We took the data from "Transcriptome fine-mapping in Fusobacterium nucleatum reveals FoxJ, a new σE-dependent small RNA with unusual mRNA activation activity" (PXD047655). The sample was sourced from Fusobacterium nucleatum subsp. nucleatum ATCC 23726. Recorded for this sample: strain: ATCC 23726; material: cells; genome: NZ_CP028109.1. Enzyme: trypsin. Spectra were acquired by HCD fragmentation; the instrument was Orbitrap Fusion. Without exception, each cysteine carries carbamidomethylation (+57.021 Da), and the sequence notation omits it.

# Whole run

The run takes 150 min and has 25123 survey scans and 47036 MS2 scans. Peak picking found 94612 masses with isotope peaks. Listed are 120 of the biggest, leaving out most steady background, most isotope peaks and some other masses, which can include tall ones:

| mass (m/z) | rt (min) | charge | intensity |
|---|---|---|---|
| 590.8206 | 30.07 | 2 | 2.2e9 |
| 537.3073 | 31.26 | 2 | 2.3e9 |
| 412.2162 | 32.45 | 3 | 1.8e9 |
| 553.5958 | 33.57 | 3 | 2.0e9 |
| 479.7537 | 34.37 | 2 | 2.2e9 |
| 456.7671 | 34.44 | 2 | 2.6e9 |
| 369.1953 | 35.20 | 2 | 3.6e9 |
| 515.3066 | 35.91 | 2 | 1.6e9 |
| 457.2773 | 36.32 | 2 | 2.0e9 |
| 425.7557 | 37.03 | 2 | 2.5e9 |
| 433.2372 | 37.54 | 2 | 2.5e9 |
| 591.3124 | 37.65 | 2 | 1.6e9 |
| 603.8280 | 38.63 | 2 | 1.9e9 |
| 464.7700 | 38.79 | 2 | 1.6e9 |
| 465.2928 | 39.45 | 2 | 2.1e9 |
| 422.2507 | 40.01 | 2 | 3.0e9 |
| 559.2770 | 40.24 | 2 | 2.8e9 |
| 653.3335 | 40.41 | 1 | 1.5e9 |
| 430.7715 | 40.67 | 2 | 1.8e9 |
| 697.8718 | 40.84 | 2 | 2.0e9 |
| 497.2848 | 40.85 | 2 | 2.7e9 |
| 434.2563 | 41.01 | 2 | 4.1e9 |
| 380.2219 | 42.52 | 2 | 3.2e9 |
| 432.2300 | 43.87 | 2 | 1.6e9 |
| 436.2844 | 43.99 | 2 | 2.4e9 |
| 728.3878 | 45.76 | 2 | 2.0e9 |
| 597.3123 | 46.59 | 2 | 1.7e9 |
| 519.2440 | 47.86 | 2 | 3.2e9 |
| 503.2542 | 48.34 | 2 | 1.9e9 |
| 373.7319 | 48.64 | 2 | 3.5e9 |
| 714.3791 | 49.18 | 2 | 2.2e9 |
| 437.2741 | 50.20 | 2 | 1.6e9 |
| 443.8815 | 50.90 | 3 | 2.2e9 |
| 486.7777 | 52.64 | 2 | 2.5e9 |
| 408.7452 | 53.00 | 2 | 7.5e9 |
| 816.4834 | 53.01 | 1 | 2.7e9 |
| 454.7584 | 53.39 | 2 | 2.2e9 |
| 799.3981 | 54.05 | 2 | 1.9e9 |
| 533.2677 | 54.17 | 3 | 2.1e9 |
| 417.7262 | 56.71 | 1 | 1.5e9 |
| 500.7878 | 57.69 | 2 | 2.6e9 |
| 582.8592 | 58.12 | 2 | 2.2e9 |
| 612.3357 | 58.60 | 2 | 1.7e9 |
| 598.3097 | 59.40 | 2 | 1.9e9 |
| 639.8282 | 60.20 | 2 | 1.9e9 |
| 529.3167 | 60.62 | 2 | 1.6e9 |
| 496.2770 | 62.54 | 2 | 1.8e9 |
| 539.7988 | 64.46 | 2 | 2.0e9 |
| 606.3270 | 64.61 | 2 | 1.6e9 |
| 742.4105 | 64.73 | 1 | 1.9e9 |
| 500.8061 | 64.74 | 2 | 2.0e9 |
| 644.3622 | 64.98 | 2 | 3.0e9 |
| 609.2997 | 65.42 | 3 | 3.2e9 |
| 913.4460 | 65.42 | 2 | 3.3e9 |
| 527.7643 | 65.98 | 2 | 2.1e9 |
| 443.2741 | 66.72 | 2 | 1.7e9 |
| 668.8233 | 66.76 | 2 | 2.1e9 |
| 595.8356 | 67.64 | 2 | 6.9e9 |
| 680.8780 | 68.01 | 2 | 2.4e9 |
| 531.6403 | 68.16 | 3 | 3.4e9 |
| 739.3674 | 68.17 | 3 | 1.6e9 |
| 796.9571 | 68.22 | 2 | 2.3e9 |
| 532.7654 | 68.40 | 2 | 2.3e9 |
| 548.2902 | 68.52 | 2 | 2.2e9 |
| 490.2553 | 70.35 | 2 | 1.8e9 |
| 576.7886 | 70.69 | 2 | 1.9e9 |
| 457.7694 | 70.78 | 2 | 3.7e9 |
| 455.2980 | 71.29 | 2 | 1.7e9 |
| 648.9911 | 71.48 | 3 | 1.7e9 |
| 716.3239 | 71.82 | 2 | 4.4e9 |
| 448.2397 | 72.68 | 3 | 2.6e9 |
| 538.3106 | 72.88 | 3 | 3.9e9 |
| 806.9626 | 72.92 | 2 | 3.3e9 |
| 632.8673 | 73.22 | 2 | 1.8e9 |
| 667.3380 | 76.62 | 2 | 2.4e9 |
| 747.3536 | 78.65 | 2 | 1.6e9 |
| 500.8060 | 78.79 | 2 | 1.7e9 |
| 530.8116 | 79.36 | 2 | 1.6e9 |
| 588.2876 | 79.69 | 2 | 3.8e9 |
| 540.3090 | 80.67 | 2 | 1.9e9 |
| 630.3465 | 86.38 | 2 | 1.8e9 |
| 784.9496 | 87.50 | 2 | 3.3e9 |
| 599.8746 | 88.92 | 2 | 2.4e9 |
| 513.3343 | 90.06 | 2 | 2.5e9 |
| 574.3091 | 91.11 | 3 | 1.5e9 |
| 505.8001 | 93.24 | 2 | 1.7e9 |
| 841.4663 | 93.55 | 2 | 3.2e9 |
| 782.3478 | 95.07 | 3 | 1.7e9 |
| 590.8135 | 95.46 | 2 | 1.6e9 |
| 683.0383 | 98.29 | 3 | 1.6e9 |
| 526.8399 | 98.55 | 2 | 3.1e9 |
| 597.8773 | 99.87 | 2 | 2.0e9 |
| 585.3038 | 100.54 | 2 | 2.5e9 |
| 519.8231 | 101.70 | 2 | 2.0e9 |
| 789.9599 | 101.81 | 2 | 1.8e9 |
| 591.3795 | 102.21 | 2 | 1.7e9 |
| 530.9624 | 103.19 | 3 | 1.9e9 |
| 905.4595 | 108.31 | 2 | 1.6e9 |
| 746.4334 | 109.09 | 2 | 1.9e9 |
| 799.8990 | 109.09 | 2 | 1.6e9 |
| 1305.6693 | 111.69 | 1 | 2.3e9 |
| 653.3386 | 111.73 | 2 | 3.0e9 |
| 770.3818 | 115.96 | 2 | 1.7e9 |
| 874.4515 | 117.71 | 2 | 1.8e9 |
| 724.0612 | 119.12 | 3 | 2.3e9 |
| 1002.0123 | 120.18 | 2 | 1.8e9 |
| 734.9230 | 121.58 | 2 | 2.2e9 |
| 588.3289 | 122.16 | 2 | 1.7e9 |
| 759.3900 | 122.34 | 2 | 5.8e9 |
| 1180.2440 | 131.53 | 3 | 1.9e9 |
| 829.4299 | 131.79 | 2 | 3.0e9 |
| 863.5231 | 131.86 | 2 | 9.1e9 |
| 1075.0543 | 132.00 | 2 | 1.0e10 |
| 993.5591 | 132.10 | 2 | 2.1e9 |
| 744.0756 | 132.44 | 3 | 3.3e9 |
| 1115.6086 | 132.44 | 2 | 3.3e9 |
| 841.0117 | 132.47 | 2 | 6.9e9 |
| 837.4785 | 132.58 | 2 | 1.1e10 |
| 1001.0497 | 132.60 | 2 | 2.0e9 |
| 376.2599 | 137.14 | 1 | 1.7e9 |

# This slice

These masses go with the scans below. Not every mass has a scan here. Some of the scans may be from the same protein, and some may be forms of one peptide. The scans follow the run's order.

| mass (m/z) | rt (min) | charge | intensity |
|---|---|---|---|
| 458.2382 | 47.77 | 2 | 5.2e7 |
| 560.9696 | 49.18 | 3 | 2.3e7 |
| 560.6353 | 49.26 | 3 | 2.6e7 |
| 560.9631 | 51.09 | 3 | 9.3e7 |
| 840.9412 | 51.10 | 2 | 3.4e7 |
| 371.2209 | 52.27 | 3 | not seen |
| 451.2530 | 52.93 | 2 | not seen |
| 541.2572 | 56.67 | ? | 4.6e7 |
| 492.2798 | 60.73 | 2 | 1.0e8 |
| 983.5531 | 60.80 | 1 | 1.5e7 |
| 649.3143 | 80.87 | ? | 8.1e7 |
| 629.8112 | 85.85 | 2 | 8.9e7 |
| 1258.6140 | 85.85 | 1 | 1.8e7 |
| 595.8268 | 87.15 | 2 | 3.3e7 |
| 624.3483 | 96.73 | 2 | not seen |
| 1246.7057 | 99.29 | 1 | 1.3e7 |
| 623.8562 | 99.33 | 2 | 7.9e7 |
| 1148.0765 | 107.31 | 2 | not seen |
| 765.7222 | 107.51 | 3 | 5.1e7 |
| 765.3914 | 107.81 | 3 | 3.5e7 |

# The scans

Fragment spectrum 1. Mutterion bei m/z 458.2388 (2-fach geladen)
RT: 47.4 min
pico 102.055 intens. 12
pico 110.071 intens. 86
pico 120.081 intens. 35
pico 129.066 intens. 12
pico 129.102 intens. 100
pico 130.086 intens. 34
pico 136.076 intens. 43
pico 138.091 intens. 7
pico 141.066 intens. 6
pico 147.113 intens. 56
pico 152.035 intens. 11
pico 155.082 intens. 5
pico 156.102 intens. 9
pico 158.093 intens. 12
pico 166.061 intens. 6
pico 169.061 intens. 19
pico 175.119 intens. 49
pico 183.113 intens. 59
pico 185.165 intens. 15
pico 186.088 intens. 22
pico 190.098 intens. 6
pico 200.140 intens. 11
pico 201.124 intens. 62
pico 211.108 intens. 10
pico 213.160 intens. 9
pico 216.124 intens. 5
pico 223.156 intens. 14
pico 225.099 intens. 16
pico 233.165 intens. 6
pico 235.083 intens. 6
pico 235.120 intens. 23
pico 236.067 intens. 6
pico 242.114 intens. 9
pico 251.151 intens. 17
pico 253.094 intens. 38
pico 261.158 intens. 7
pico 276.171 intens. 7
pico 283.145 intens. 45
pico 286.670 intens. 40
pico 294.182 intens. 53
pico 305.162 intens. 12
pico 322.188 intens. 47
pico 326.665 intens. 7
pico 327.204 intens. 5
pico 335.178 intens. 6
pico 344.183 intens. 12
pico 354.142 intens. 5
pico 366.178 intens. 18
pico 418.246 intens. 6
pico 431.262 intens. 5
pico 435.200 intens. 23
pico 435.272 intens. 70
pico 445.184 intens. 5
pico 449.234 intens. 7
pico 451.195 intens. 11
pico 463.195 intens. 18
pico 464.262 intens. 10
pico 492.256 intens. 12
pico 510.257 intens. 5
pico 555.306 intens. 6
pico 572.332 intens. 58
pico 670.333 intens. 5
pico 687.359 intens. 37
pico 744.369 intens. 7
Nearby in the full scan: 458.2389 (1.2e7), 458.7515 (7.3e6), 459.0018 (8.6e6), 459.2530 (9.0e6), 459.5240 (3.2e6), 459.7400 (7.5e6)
Leading candidate: EVDHLFR - very high, 99%
Source protein: Galactose/methyl galactoside import ATP-binding protein MglA (mglA, Q8REE1)
Annotated peaks: y1 (175.119), y2 (322.188), y3 (435.272), y4 (572.332), y4^2 (286.670), y5 (687.359), y5^2 (344.183), y1-NH3 (158.093), y2-NH3 (305.162), y3-NH3 (418.246), y4-NH3 (555.306), y5-NH3 (670.333), y5-H2O^2 (335.178), b2-H2O (211.108), b4-H2O (463.195), a1 (102.055), a2 (201.124), precursor-H2O^2 (449.234), HL-CO internal (223.156), DH-CO internal (225.099), LF-CO internal (233.165), HL internal (251.151), DH internal (253.094), LF internal (261.158), DHL internal (366.178), immonium H (110.071), immonium F (120.081)

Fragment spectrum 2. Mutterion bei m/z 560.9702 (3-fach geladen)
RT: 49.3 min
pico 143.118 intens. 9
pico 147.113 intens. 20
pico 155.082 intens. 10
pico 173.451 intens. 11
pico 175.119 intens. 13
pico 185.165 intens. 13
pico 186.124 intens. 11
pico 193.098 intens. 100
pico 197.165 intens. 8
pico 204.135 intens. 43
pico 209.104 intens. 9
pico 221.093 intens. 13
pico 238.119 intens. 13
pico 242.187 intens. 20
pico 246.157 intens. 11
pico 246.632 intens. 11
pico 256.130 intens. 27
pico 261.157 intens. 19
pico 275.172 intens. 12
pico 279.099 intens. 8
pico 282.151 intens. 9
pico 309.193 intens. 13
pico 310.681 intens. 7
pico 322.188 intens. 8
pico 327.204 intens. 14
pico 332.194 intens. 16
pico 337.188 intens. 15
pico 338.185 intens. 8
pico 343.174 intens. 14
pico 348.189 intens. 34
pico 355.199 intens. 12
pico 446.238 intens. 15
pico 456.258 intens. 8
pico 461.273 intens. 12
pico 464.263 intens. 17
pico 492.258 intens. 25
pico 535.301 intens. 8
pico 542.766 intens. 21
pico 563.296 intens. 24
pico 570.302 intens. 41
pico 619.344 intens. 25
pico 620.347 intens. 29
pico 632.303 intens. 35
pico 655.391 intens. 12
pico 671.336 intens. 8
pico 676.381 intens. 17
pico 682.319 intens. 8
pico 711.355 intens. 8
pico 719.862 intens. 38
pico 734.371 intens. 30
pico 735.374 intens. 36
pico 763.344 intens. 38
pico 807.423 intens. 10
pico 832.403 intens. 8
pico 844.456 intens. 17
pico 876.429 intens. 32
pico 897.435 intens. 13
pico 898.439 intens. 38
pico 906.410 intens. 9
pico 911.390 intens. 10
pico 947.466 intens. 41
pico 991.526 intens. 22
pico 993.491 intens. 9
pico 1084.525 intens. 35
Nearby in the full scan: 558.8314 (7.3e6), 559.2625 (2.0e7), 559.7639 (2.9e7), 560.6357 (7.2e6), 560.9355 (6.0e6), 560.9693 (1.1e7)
Leading candidate: LKPGTVHALMGENGAGK with an M+1 precursor - very high, 99%
Source protein: Galactose/methyl galactoside import ATP-binding protein MglA (mglA, Q8REE1)
Annotated peaks: y1 (147.113), y2 (204.135), y3 (275.172), y4 (332.194), y5 (446.238), y7 (632.303), y8 (763.344), y9 (876.429), y10 (947.466), y11 (1084.525), y11^2 (542.766), y14^2 (671.336), y15^2 (719.862), b2 (242.187), y2-H2O (186.124), y15-NH3^2 (711.355), PGT-H2O internal (238.119), PGT internal (256.130), HAL internal (322.188), TVH internal (338.185), PGTV internal (355.199), PGTVH internal (492.258), PGTVHA internal (563.296)

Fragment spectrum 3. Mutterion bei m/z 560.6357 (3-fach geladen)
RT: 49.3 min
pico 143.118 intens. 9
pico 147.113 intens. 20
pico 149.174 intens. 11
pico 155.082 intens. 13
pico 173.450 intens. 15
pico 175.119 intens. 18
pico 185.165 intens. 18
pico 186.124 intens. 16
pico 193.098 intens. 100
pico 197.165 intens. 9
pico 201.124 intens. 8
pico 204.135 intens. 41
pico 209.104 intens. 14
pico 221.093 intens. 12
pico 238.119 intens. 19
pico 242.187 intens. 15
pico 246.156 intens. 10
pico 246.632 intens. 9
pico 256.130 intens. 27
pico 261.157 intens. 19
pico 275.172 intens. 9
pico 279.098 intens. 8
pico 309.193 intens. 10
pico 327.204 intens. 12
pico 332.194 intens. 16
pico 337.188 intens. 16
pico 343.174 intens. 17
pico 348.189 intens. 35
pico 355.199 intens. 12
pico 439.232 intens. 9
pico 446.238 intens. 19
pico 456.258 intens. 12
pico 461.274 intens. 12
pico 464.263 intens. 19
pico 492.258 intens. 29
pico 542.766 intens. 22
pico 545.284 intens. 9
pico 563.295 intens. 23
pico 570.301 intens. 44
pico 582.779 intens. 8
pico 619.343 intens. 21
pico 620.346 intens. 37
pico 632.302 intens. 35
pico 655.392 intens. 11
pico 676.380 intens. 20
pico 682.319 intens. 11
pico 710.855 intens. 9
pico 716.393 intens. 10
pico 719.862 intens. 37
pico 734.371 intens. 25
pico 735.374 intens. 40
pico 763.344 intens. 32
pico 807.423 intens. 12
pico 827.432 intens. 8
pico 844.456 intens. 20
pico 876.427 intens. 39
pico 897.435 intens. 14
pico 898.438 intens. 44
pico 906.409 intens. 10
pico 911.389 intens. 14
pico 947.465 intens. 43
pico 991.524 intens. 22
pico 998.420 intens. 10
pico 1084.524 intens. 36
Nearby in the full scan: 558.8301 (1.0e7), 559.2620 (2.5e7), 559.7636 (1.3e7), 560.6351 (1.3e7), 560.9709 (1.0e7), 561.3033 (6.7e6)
Leading candidate: LKPGTVHALMGENGAGK - very high, 99%
Source protein: Galactose/methyl galactoside import ATP-binding protein MglA (mglA, Q8REE1)
Annotated peaks: y1 (147.113), y2 (204.135), y3 (275.172), y4 (332.194), y5 (446.238), y7 (632.302), y8 (763.344), y9 (876.427), y10 (947.465), y11 (1084.524), y11^2 (542.766), y15^2 (719.862), b2 (242.187), y2-H2O (186.124), y15-H2O^2 (710.855), PGT-H2O internal (238.119), PGT internal (256.130), PGTV internal (355.199), PGTVH internal (492.258), PGTVHA internal (563.295)
Probably mixed in: RADLNLSNDNETYR [z=3] - y1 (175.119), b3 (343.174), y3 (439.232), b4 (456.258), b5 (570.301), y5 (682.319), y7 (911.389), y8 (998.420)

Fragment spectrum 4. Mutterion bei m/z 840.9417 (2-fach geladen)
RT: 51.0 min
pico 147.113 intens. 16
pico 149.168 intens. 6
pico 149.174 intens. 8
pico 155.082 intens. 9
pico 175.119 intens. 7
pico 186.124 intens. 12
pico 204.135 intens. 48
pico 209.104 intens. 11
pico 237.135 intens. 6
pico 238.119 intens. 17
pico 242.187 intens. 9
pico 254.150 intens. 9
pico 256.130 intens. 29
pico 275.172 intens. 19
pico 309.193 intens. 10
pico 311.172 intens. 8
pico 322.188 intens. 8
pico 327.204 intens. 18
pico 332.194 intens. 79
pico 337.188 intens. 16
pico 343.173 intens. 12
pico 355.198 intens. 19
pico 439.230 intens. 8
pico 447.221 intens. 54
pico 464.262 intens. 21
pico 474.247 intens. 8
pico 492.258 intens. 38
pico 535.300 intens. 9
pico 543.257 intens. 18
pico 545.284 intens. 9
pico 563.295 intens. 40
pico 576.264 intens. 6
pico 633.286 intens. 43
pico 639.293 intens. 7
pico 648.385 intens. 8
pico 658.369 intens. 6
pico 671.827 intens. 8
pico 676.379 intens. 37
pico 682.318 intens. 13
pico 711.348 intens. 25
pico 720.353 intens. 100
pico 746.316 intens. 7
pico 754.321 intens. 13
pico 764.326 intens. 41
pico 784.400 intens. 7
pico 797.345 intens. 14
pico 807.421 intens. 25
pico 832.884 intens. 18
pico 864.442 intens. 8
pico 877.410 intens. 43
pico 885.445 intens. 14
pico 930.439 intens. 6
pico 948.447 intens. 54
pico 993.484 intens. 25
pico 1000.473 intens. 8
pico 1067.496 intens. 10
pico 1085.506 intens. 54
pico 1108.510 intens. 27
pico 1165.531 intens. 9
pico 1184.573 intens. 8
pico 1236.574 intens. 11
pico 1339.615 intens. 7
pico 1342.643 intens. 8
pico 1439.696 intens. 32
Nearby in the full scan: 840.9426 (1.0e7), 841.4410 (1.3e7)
Relative to scan 3, this peptide measures about 0.98 Da heavier. Recurring here: scan 3's b2, y1, y2, y3 and y4. Shifted by that mass: scan 3's y5 to 447.221, y7 to 633.286, y8 to 764.326, y9 to 877.410, y10 to 948.447.
Leading candidate: LKPGTVHALMGEN(deam)GAGK - very high, 99%
Source protein: Galactose/methyl galactoside import ATP-binding protein MglA (mglA, Q8REE1)
Annotated peaks: y1 (147.113), y2 (204.135), y3 (275.172), y4 (332.194), y5 (447.221), y6 (576.264), y7 (633.286), y8 (764.326), y9 (877.410), y10 (948.447), y11 (1085.506), y11^2 (543.257), y12 (1184.573), y14 (1342.643), y14^2 (671.827), y15 (1439.696), y15^2 (720.353), y16^2 (784.400), b2 (242.187), y2-H2O (186.124), y8-H2O (746.316), y10-H2O (930.439), y11-H2O (1067.496), y15-H2O^2 (711.348), PG internal (155.082), HA internal (209.104), VH internal (237.135), PGT-H2O internal (238.119), PGT internal (256.130), HAL internal (322.188), PGTV internal (355.198), PGTVH internal (492.258), PGTVHA internal (563.295)

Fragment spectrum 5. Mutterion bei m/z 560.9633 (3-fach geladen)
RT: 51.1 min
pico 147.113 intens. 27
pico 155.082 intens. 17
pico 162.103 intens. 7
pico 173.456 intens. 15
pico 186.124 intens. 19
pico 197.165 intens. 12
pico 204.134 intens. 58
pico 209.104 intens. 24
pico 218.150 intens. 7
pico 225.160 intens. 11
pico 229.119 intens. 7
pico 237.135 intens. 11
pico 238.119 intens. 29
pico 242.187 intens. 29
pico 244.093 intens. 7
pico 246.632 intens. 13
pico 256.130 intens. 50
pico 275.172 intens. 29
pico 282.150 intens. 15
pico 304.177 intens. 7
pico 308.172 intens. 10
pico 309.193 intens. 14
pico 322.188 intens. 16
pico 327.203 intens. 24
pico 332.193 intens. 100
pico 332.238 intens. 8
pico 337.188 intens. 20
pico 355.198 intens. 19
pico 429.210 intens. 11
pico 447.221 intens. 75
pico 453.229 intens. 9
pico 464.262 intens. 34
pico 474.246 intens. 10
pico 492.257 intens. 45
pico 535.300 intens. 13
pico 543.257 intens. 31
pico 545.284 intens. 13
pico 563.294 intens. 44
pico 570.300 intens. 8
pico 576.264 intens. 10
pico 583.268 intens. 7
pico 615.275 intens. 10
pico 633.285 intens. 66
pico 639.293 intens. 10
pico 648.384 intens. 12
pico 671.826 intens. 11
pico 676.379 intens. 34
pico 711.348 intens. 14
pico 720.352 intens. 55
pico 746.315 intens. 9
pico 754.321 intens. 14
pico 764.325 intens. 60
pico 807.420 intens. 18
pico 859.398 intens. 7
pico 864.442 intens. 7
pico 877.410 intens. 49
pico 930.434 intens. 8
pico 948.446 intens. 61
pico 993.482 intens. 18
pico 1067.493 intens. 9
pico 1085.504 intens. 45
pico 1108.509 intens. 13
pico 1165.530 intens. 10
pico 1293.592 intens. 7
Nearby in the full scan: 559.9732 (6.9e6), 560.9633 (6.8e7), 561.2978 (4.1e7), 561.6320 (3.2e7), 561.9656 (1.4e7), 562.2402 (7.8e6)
Same neutral mass as scan 4, at another charge and at about the same time. Shared peaks include that scan's y7, y8, y9, y10, y11, y11^2, y14^2 and y15^2.
Leading candidate: LKPGTVHALMGEN(deam)GAGK - very high, 99%
Source protein: Galactose/methyl galactoside import ATP-binding protein MglA (mglA, Q8REE1)
Annotated peaks: y1 (147.113), y2 (204.134), y3 (275.172), y4 (332.193), y5 (447.221), y6 (576.264), y7 (633.285), y8 (764.325), y9 (877.410), y10 (948.446), y11 (1085.504), y11^2 (543.257), y14^2 (671.826), y15^2 (720.352), b2 (242.187), y2-H2O (186.124), y7-H2O (615.275), y8-H2O (746.315), y9-H2O (859.398), y10-H2O (930.434), y11-H2O (1067.493), y15-H2O^2 (711.348), b2-NH3 (225.160), PG internal (155.082), HA internal (209.104), VH internal (237.135), PGT-H2O internal (238.119), N(deam)GA internal (244.093), PGT internal (256.130), VHA internal (308.172), HAL internal (322.188), PGTV internal (355.198), HALM internal (453.229), PGTVH internal (492.257), PGTVHA internal (563.294)

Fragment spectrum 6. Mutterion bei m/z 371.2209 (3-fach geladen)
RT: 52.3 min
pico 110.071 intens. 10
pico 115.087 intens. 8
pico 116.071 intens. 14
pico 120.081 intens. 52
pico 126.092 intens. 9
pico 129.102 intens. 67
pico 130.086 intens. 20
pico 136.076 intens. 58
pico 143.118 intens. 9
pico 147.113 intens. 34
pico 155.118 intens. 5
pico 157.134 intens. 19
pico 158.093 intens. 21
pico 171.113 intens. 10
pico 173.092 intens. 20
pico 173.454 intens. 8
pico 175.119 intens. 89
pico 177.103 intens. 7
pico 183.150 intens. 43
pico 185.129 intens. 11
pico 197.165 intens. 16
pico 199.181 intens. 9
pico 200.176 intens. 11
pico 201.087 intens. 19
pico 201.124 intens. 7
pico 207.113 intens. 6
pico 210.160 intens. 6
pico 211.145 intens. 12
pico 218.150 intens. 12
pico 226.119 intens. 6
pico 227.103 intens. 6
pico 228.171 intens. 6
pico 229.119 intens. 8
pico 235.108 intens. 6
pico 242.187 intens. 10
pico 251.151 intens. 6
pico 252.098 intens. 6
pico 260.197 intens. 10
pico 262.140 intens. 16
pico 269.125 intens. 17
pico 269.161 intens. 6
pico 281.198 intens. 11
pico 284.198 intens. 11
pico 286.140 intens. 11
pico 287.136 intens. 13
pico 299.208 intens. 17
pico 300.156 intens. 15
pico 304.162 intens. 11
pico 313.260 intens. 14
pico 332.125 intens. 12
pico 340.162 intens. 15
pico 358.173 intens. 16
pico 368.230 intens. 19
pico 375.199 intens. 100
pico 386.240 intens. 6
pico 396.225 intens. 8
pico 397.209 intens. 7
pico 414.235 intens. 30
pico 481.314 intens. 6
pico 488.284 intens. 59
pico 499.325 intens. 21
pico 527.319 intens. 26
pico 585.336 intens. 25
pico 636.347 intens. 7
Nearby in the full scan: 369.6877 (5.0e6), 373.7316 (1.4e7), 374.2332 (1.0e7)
Leading candidate: KVADLPIAER - very high, 99%
Source protein: Galactose/methyl galactoside import ATP-binding protein MglA (mglA, Q8REE1)
Annotated peaks: y1 (175.119), y2 (304.162), y3 (375.199), y4 (488.284), y5 (585.336), b2 (228.171), b3 (299.208), b4 (414.235), b5 (527.319), y1-NH3 (158.093), y2-NH3 (287.136), y3-NH3 (358.173), b2-H2O (210.160), b2-NH3 (211.145), b3-H2O (281.198), b4-H2O (396.225), b4-NH3 (397.209), a2 (200.176), a4 (386.240), a5 (499.325), VAD internal (286.140), ADL internal (300.156)

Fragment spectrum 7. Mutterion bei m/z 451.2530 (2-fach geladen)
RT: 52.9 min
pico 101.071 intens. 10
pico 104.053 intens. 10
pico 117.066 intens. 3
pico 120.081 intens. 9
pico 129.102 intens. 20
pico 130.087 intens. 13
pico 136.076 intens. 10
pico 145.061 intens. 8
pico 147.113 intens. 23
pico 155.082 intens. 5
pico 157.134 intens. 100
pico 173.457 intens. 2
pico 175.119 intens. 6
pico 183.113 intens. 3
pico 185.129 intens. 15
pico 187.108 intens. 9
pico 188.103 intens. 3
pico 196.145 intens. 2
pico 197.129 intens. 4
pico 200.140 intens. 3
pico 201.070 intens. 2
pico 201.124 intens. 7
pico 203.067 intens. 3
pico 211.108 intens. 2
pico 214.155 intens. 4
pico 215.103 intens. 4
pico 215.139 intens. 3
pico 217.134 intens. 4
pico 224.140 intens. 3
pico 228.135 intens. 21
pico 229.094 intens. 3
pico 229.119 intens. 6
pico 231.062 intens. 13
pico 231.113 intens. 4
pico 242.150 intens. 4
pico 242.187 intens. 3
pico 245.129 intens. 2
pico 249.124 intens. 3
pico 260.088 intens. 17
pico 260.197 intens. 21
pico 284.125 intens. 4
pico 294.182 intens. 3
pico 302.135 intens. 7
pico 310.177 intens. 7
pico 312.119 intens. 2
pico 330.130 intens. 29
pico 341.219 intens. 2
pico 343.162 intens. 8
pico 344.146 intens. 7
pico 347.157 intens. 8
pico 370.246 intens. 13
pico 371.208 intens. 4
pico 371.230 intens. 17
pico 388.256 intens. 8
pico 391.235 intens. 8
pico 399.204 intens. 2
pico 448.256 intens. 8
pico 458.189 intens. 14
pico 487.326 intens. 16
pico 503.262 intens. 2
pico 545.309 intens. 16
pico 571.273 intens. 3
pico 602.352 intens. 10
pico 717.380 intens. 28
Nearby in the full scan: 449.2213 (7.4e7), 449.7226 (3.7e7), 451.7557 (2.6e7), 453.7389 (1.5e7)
Leading candidate: ALDDVQLK - very high, 99%
Source protein: Galactose/methyl galactoside import ATP-binding protein MglA (mglA, Q8REE1)
Annotated peaks: y1 (147.113), y2 (260.197), y3 (388.256), y4 (487.326), y5 (602.352), y6 (717.380), b2 (185.129), y1-H2O (129.102), y1-NH3 (130.087), y2-H2O (242.187), y3-H2O (370.246), y3-NH3 (371.230), a2 (157.134), DV-CO internal (187.108), VQ-CO internal (200.140), LD-CO internal (201.124), DD-CO internal (203.067), QL-CO internal (214.155), DV internal (215.103), VQ internal (228.135), LD internal (229.119), DD internal (231.062), QL internal (242.150), DDV internal (330.130), VQL internal (341.219), DVQ internal (343.162), LDD internal (344.146), DDVQ internal (458.189), immonium Q (101.071)
Probably mixed in: SGDVPGPFK [z=2] - b2 (145.061), b3 (260.088), y2 (294.182), y3 (391.235), y4 (448.256), y5 (545.309)

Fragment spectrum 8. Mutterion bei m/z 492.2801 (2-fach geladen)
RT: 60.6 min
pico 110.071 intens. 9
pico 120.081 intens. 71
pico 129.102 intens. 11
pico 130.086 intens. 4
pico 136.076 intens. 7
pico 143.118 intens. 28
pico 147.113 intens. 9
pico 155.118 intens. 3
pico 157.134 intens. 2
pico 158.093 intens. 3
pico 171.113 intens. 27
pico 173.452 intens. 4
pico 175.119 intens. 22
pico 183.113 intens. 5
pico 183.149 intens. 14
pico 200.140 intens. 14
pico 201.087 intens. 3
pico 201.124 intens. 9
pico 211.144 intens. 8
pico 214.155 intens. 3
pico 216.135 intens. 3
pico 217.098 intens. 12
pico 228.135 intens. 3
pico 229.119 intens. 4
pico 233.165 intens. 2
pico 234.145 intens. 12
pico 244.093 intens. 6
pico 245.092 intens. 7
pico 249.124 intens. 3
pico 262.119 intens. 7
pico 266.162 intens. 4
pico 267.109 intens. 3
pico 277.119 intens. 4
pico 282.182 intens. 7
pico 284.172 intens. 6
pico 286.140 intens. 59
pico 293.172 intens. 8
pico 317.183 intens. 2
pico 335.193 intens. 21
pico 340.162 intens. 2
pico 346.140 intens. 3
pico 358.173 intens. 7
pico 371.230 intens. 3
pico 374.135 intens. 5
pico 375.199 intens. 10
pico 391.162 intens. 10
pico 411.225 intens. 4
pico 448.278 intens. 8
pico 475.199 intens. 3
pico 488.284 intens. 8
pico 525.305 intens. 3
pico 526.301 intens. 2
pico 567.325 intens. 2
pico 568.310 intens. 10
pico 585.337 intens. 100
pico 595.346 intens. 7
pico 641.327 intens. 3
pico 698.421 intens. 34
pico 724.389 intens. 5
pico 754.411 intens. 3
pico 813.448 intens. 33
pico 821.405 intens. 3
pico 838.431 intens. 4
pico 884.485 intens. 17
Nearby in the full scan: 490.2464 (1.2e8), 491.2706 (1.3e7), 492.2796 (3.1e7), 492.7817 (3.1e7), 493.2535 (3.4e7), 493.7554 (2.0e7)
Relative to scan 6, the neutral mass is about 128.10 Da lighter. The peaks in common include that scan's y1, y3, y4 and y5. Shifted by that mass: scan 6's b3 to 171.113 (b2 here), b4 to 286.140 (b3 here).
Leading candidate: VADLPIAER - very high, 99%
Source protein: Galactose/methyl galactoside import ATP-binding protein MglA (mglA, Q8REE1)
Annotated peaks: y1 (175.119), y3 (375.199), y4 (488.284), y5 (585.337), y5^2 (293.172), y6 (698.421), y7 (813.448), y8 (884.485), b2 (171.113), b3 (286.140), y1-NH3 (158.093), y3-NH3 (358.173), y5-H2O (567.325), y5-NH3 (568.310), a2 (143.118), LP-CO internal (183.149), AE internal (201.087), DL-CO internal (201.124), LP internal (211.144), DL internal (229.119), PIA internal (282.182), PIAE internal (411.225)
Probably mixed in: FNEFITSK [z=2] - y1 (147.113), y2 (234.145), b2 (262.119), y3 (335.193), b3 (391.162), y4 (448.278), y5 (595.346), y6 (724.389), y7 (838.431)

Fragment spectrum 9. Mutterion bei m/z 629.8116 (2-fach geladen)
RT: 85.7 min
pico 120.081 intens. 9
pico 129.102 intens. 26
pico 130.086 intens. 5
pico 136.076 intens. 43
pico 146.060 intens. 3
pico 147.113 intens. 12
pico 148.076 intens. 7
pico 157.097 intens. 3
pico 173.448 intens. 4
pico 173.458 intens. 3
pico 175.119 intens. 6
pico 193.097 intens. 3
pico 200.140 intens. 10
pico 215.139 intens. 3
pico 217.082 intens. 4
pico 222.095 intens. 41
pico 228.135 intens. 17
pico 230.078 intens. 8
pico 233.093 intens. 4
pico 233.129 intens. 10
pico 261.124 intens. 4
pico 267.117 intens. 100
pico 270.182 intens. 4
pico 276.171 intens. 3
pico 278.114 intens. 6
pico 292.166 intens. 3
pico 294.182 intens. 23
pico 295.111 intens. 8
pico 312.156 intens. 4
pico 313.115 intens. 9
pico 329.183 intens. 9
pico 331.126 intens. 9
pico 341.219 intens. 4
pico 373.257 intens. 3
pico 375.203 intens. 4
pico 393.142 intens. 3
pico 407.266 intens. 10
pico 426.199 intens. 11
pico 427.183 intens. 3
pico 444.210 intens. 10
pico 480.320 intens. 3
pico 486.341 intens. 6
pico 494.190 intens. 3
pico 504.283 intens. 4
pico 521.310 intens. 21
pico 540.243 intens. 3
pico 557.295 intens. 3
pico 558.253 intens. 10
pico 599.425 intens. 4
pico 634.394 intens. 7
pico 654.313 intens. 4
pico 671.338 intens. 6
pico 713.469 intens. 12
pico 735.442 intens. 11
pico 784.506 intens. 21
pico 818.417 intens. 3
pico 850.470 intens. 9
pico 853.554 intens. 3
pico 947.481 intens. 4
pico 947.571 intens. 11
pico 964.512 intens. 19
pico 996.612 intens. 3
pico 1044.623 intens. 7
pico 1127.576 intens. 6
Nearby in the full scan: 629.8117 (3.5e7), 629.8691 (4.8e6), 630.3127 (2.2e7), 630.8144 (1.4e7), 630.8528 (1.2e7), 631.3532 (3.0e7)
Leading candidate: MYNDTINIFK - very high, 99%
Source protein: Galactose/methyl galactoside import ATP-binding protein MglA (mglA, Q8REE1)
Annotated peaks: y1 (147.113), y2 (294.182), y3 (407.266), y4 (521.310), y5 (634.394), y6 (735.442), y7 (850.470), y8 (964.512), y9 (1127.576), b2 (295.111), y1-H2O (129.102), y1-NH3 (130.086), y2-H2O (276.171), y4-NH3 (504.283), y8-NH3 (947.481), a2 (267.117), IN-CO internal (200.140), TI internal (215.139), DT internal (217.082), IN internal (228.135), ND internal (230.078), YN internal (278.114), NDT-H2O internal (313.115), TIN internal (329.183), NDT internal (331.126), INI internal (341.219), NIF internal (375.203), YND internal (393.142), NDTI internal (444.210), YNDT internal (494.190), immonium F (120.081), immonium Y (136.076)

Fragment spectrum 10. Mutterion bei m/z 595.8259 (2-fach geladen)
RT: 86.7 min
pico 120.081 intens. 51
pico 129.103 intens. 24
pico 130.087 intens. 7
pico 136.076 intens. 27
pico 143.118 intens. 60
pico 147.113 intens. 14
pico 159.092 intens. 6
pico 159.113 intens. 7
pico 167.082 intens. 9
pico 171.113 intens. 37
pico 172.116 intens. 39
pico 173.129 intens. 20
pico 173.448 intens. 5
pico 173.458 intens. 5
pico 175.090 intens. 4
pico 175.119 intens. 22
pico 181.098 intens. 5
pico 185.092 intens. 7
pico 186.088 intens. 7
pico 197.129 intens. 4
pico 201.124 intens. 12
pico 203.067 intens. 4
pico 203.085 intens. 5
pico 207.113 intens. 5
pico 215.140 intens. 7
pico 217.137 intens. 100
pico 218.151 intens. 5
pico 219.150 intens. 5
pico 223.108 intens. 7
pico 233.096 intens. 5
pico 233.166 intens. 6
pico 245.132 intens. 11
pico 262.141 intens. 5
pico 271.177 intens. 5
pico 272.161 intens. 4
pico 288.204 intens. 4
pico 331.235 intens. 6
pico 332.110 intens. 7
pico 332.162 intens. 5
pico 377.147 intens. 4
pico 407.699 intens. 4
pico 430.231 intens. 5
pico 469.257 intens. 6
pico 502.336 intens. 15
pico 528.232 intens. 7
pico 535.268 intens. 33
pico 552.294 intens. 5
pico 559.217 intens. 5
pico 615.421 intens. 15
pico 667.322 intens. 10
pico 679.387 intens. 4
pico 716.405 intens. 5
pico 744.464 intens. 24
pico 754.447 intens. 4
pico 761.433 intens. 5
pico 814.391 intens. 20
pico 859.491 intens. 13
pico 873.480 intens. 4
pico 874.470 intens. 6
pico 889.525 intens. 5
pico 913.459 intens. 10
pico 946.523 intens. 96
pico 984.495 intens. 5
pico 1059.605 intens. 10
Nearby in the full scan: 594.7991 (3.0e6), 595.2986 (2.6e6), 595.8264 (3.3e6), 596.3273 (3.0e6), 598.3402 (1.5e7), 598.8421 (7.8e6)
Leading candidate: MISDEITILR - very high, 99%
Source protein: Galactose/methyl galactoside import ATP-binding protein MglA (mglA, Q8REE1)
Annotated peaks: y1 (175.119), y2 (288.204), y4 (502.336), y5 (615.421), y6 (744.464), y7 (859.491), y8 (946.523), y9 (1059.605), b2 (245.132), b3 (332.162), y2-NH3 (271.177), a2 (217.137), SDE internal (332.110)

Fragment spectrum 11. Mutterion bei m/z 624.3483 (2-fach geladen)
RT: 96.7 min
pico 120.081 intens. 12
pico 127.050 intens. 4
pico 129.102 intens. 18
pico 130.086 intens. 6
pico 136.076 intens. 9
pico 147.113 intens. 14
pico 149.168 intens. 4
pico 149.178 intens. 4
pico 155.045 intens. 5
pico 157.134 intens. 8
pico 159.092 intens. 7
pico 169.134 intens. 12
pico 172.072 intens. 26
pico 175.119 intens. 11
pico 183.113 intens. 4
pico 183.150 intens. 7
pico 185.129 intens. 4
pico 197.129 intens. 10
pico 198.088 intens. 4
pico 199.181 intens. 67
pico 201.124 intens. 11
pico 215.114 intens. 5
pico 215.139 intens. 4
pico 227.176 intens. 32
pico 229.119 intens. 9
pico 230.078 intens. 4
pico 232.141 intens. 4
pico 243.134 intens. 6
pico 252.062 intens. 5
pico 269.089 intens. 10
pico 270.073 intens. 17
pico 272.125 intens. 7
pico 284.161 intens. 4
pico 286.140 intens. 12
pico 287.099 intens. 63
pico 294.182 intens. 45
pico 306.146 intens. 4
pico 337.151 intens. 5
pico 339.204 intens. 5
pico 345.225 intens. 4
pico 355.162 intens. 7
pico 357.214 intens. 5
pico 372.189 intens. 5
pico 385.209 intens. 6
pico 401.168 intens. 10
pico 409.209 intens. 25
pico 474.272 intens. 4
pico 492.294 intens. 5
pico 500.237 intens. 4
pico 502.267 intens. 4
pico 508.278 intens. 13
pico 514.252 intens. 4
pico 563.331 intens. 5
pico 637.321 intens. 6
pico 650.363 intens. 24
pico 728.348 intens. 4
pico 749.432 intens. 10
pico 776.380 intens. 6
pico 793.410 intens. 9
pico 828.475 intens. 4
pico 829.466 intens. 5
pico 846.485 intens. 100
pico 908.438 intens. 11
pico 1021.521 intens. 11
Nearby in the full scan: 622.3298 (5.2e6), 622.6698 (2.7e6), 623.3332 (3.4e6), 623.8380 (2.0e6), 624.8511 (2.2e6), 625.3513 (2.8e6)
Leading candidate: ILLDGVEVN(deam)FK - very high, 99%
Source protein: Galactose/methyl galactoside import ATP-binding protein MglA (mglA, Q8REE1)
Annotated peaks: y1 (147.113), y2 (294.182), y3 (409.209), y4 (508.278), y5 (637.321), y7 (793.410), y8 (908.438), y9 (1021.521), b2 (227.176), y1-H2O (129.102), y1-NH3 (130.086), y7-NH3 (776.380), a2 (199.181), DGV internal (272.125), LDG internal (286.140), LDGV internal (385.209), DGVE internal (401.168), immonium F (120.081)

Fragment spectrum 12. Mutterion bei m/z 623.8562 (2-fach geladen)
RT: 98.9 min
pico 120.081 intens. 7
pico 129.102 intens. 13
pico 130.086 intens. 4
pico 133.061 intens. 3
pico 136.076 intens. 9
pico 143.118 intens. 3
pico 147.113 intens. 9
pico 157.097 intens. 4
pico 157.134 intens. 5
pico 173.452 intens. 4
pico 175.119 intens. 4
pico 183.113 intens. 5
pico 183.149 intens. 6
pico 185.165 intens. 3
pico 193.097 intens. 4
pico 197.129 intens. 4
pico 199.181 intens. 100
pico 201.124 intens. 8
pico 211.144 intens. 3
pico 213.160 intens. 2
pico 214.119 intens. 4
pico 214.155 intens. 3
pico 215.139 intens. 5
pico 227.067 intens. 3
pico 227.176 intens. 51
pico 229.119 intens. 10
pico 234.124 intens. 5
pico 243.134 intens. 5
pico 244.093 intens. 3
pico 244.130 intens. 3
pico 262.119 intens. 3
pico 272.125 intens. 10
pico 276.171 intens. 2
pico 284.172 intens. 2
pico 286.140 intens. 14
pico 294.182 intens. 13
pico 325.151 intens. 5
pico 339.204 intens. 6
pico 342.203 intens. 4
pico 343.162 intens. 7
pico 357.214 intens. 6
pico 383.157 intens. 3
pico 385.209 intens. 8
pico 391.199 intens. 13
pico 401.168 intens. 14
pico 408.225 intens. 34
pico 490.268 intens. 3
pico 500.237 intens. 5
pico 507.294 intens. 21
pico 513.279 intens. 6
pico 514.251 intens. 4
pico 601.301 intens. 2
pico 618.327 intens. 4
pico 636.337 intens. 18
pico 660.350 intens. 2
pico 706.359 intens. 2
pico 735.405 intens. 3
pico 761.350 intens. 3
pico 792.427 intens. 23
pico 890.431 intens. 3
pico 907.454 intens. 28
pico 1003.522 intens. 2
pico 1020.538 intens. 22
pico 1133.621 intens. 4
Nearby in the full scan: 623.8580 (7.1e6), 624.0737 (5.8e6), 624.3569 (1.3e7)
Relative to scan 11, this peptide measures about 0.98 Da lighter. Recurring here: that scan's b2, y1 and y2. Moved by the same mass: that scan's y3 to 408.225, y4 to 507.294, y5 to 636.337, y7 to 792.427, y8 to 907.454.
Leading candidate: ILLDGVEVNFK - very high, 99%
Source protein: Galactose/methyl galactoside import ATP-binding protein MglA (mglA, Q8REE1)
Annotated peaks: y1 (147.113), y2 (294.182), y3 (408.225), y4 (507.294), y5 (636.337), y6 (735.405), y7 (792.427), y8 (907.454), y9 (1020.538), y10 (1133.621), b2 (227.176), y1-H2O (129.102), y1-NH3 (130.086), y2-H2O (276.171), y3-NH3 (391.199), y4-NH3 (490.268), y5-H2O (618.327), y8-NH3 (890.431), a2 (199.181), GV internal (157.097), LD-CO internal (201.124), VN internal (214.119), LD internal (229.119), NF-CO internal (234.124), NF internal (262.119), DGV internal (272.125), LDG internal (286.140), EVN-H2O internal (325.151), LLD internal (342.203), EVN internal (343.162), LDGV internal (385.209), DGVE internal (401.168), immonium F (120.081)

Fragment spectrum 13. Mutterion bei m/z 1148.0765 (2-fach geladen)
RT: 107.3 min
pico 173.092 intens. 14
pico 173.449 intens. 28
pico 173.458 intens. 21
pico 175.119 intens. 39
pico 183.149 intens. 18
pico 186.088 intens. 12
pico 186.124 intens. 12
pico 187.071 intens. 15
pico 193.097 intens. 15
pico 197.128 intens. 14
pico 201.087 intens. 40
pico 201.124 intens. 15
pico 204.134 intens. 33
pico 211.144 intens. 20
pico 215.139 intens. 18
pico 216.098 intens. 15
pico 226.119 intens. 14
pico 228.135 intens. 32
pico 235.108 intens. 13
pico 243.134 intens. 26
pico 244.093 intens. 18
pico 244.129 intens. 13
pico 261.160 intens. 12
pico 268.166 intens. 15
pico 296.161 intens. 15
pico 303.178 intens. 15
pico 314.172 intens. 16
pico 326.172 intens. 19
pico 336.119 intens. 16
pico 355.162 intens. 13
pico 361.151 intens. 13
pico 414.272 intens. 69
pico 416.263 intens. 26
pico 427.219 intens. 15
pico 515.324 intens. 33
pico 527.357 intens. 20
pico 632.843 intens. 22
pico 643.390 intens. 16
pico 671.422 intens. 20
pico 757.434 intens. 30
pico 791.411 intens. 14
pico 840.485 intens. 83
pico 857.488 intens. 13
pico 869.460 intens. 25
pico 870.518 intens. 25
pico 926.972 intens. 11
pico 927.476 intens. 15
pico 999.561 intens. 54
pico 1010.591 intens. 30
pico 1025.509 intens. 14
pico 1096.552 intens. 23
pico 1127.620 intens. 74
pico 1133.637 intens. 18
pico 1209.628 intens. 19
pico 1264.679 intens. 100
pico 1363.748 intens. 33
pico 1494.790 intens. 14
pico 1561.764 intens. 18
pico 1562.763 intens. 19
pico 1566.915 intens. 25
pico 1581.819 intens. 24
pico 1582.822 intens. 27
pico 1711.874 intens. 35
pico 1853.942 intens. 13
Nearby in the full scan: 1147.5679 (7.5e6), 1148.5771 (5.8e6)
Leading candidate: EALEN(deam)GVSMVHQELNQVLQR - high, 90%
Source protein: Galactose/methyl galactoside import ATP-binding protein MglA (mglA, Q8REE1)
Annotated peaks: y1 (175.119), y2 (303.178), y3 (416.263), y5 (643.390), y6 (757.434), y7 (870.518), y8 (999.561), y9 (1127.620), y10 (1264.679), y10^2 (632.843), y11 (1363.748), y12 (1494.790), y13 (1581.819), y13^2 (791.411), y15^2 (869.460), y16^2 (926.972), b2 (201.087), b3 (314.172), b3-H2O (296.161), a2 (173.092), LE-CO internal (215.139), GVS-H2O internal (226.119), LN internal (228.135), LE internal (243.134), GVS internal (244.129), y16^2 iso1 (927.476), y13 iso1 (1582.822)

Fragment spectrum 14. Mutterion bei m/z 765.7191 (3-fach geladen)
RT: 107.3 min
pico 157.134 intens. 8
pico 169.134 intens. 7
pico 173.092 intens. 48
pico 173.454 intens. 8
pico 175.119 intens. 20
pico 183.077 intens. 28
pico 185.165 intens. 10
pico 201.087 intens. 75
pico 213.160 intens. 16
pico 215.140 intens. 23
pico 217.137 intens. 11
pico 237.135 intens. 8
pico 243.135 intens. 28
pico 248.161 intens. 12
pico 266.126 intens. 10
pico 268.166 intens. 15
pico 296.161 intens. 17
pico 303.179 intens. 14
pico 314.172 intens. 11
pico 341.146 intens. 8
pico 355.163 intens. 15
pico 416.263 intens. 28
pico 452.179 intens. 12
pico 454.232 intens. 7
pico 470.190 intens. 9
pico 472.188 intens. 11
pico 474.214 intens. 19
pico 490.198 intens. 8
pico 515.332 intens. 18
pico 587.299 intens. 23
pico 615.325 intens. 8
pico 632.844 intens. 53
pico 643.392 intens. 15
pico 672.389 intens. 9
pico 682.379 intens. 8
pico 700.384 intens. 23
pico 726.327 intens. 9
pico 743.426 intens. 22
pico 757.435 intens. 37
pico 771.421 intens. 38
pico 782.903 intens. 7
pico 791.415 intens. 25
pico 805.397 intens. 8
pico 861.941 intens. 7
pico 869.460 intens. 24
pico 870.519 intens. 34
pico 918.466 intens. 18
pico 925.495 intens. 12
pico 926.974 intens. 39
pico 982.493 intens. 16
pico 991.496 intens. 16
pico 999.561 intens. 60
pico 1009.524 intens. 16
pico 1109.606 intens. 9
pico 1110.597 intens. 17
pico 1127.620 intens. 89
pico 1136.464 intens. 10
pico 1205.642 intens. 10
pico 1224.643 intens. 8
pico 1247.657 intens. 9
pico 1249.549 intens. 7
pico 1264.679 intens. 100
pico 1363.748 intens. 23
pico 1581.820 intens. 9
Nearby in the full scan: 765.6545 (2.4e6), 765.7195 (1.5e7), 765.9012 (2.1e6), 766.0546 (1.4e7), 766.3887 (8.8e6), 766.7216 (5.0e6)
Same neutral mass as scan 13, at another charge and at about the same time. Shared peaks include that scan's y9, y10, y10^2, y11, y13, y13^2, y15^2 and y16^2.
Leading candidate: EALEN(deam)GVSMVHQELNQVLQR - very high, 99%
Source protein: Galactose/methyl galactoside import ATP-binding protein MglA (mglA, Q8REE1)
Annotated peaks: y1 (175.119), y2 (303.179), y3 (416.263), y4 (515.332), y5 (643.392), y6 (757.435), y7 (870.519), y8 (999.561), y9 (1127.620), y10 (1264.679), y10^2 (632.844), y11 (1363.748), y11^2 (682.379), y13 (1581.820), y13^2 (791.415), y15^2 (869.460), y16^2 (926.974), y17^2 (991.496), b2 (201.087), b3 (314.172), y9-H2O (1109.606), y9-NH3 (1110.597), y10-NH3 (1247.657), y13-NH3^2 (782.903), y16-NH3^2 (918.466), y17-H2O^2 (982.493), b2-H2O (183.077), b3-H2O (296.161), a2 (173.092), VL-CO internal (185.165), VL internal (213.160), LE-CO internal (215.140), VH internal (237.135), LE internal (243.135), HQ internal (266.126)

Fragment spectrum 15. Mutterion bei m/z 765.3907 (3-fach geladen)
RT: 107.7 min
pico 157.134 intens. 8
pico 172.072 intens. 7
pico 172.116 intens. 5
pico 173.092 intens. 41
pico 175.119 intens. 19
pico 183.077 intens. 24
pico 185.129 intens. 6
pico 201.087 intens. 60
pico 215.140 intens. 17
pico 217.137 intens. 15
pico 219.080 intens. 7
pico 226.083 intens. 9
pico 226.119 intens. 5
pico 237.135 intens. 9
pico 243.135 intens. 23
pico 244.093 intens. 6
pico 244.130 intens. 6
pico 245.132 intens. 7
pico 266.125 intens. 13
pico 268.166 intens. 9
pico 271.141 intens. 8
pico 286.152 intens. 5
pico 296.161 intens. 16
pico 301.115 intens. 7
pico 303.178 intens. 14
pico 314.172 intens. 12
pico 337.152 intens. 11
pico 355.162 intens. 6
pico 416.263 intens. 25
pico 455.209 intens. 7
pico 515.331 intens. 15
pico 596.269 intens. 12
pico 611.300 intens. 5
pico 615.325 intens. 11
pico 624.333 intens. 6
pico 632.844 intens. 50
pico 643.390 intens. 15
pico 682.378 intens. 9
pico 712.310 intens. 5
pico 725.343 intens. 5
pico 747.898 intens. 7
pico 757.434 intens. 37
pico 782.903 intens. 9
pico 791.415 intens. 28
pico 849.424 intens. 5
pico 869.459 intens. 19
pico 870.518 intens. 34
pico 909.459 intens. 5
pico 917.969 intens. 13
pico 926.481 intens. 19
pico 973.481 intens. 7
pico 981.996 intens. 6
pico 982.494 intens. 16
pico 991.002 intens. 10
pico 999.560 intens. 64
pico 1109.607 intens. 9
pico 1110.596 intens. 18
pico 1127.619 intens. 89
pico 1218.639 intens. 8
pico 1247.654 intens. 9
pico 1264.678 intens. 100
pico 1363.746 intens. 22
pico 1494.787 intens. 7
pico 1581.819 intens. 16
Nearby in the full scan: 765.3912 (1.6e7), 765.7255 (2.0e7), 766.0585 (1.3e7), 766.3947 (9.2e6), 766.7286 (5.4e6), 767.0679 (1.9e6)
Relative to scan 14, this peptide measures about 0.99 Da lighter. Recurring here: scan 14's y9, y10, y10^2, y11, y11^2, y13, y13^2 and y15^2. Shifted by that mass, divided by the ion's charge: that scan's y16^2 to 926.481, y17^2 to 991.002.
Leading candidate: EALENGVSMVHQELNQVLQR - very high, 99%
Source protein: Galactose/methyl galactoside import ATP-binding protein MglA (mglA, Q8REE1)
Annotated peaks: y1 (175.119), y2 (303.178), y3 (416.263), y4 (515.331), y5 (643.390), y6 (757.434), y7 (870.518), y8 (999.560), y9 (1127.619), y10 (1264.678), y10^2 (632.844), y11 (1363.746), y11^2 (682.378), y12 (1494.787), y12^2 (747.898), y13 (1581.819), y13^2 (791.415), y15^2 (869.459), y16^2 (926.481), y17^2 (991.002), b2 (201.087), b3 (314.172), y2-NH3 (286.152), y9-H2O (1109.607), y9-NH3 (1110.596), y10-NH3 (1247.654), y10-NH3^2 (624.333), y13-NH3^2 (782.903), y16-NH3^2 (917.969), y17-H2O^2 (981.996), y17-NH3^2 (982.494), b2-H2O (183.077), b3-H2O (296.161), b6-H2O (596.269), a2 (173.092), AL-CO internal (157.134), NG internal (172.072), AL internal (185.129), LE-CO internal (215.140), SM internal (219.080), EN-H2O internal (226.083), GVS-H2O internal (226.119), VH internal (237.135), LE internal (243.135), EN internal (244.093), GVS internal (244.130), HQ internal (266.125), NGV internal (271.141), ENG internal (301.115), SMVH internal (455.209)

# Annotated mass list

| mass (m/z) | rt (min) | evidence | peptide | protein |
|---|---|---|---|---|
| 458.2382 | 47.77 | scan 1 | EVDHLFR | mglA |
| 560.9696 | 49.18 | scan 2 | LKPGTVHALMGENGAGK with an M+1 precursor | mglA |
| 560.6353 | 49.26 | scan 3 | LKPGTVHALMGENGAGK | mglA |
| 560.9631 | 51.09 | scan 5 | LKPGTVHALMGEN(deam)GAGK | mglA |
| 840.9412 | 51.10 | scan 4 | LKPGTVHALMGEN(deam)GAGK | mglA |
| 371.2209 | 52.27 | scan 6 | KVADLPIAER | mglA |
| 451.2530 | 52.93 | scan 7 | ALDDVQLK | mglA |
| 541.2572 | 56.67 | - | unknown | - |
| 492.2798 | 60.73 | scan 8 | VADLPIAER | mglA |
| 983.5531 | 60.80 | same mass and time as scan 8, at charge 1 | VADLPIAER | mglA |
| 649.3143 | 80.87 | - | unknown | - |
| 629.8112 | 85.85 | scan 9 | MYNDTINIFK | mglA |
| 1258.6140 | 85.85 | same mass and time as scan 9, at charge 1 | MYNDTINIFK | mglA |
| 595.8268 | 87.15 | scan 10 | MISDEITILR | mglA |
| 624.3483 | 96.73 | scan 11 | ILLDGVEVN(deam)FK | mglA |
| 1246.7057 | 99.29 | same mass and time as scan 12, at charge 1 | ILLDGVEVNFK | mglA |
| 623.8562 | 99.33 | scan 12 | ILLDGVEVNFK | mglA |
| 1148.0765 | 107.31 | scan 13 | EALEN(deam)GVSMVHQELNQVLQR | mglA |
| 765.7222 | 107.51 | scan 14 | EALEN(deam)GVSMVHQELNQVLQR | mglA |
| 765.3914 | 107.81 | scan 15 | EALENGVSMVHQELNQVLQR | mglA |

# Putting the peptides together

- Scans 1, 2, 3, 4, 5, 6, 7, 8, 9, 10, 11, 12, 13, 14 and 15: 9 peptides of Galactose/methyl galactoside import ATP-binding protein MglA (mglA, Q8REE1). These scans cover residues 22-46, 64-74, 78-97, 120-129, 140-149, 178-184 and 208-217 of its 500 residues.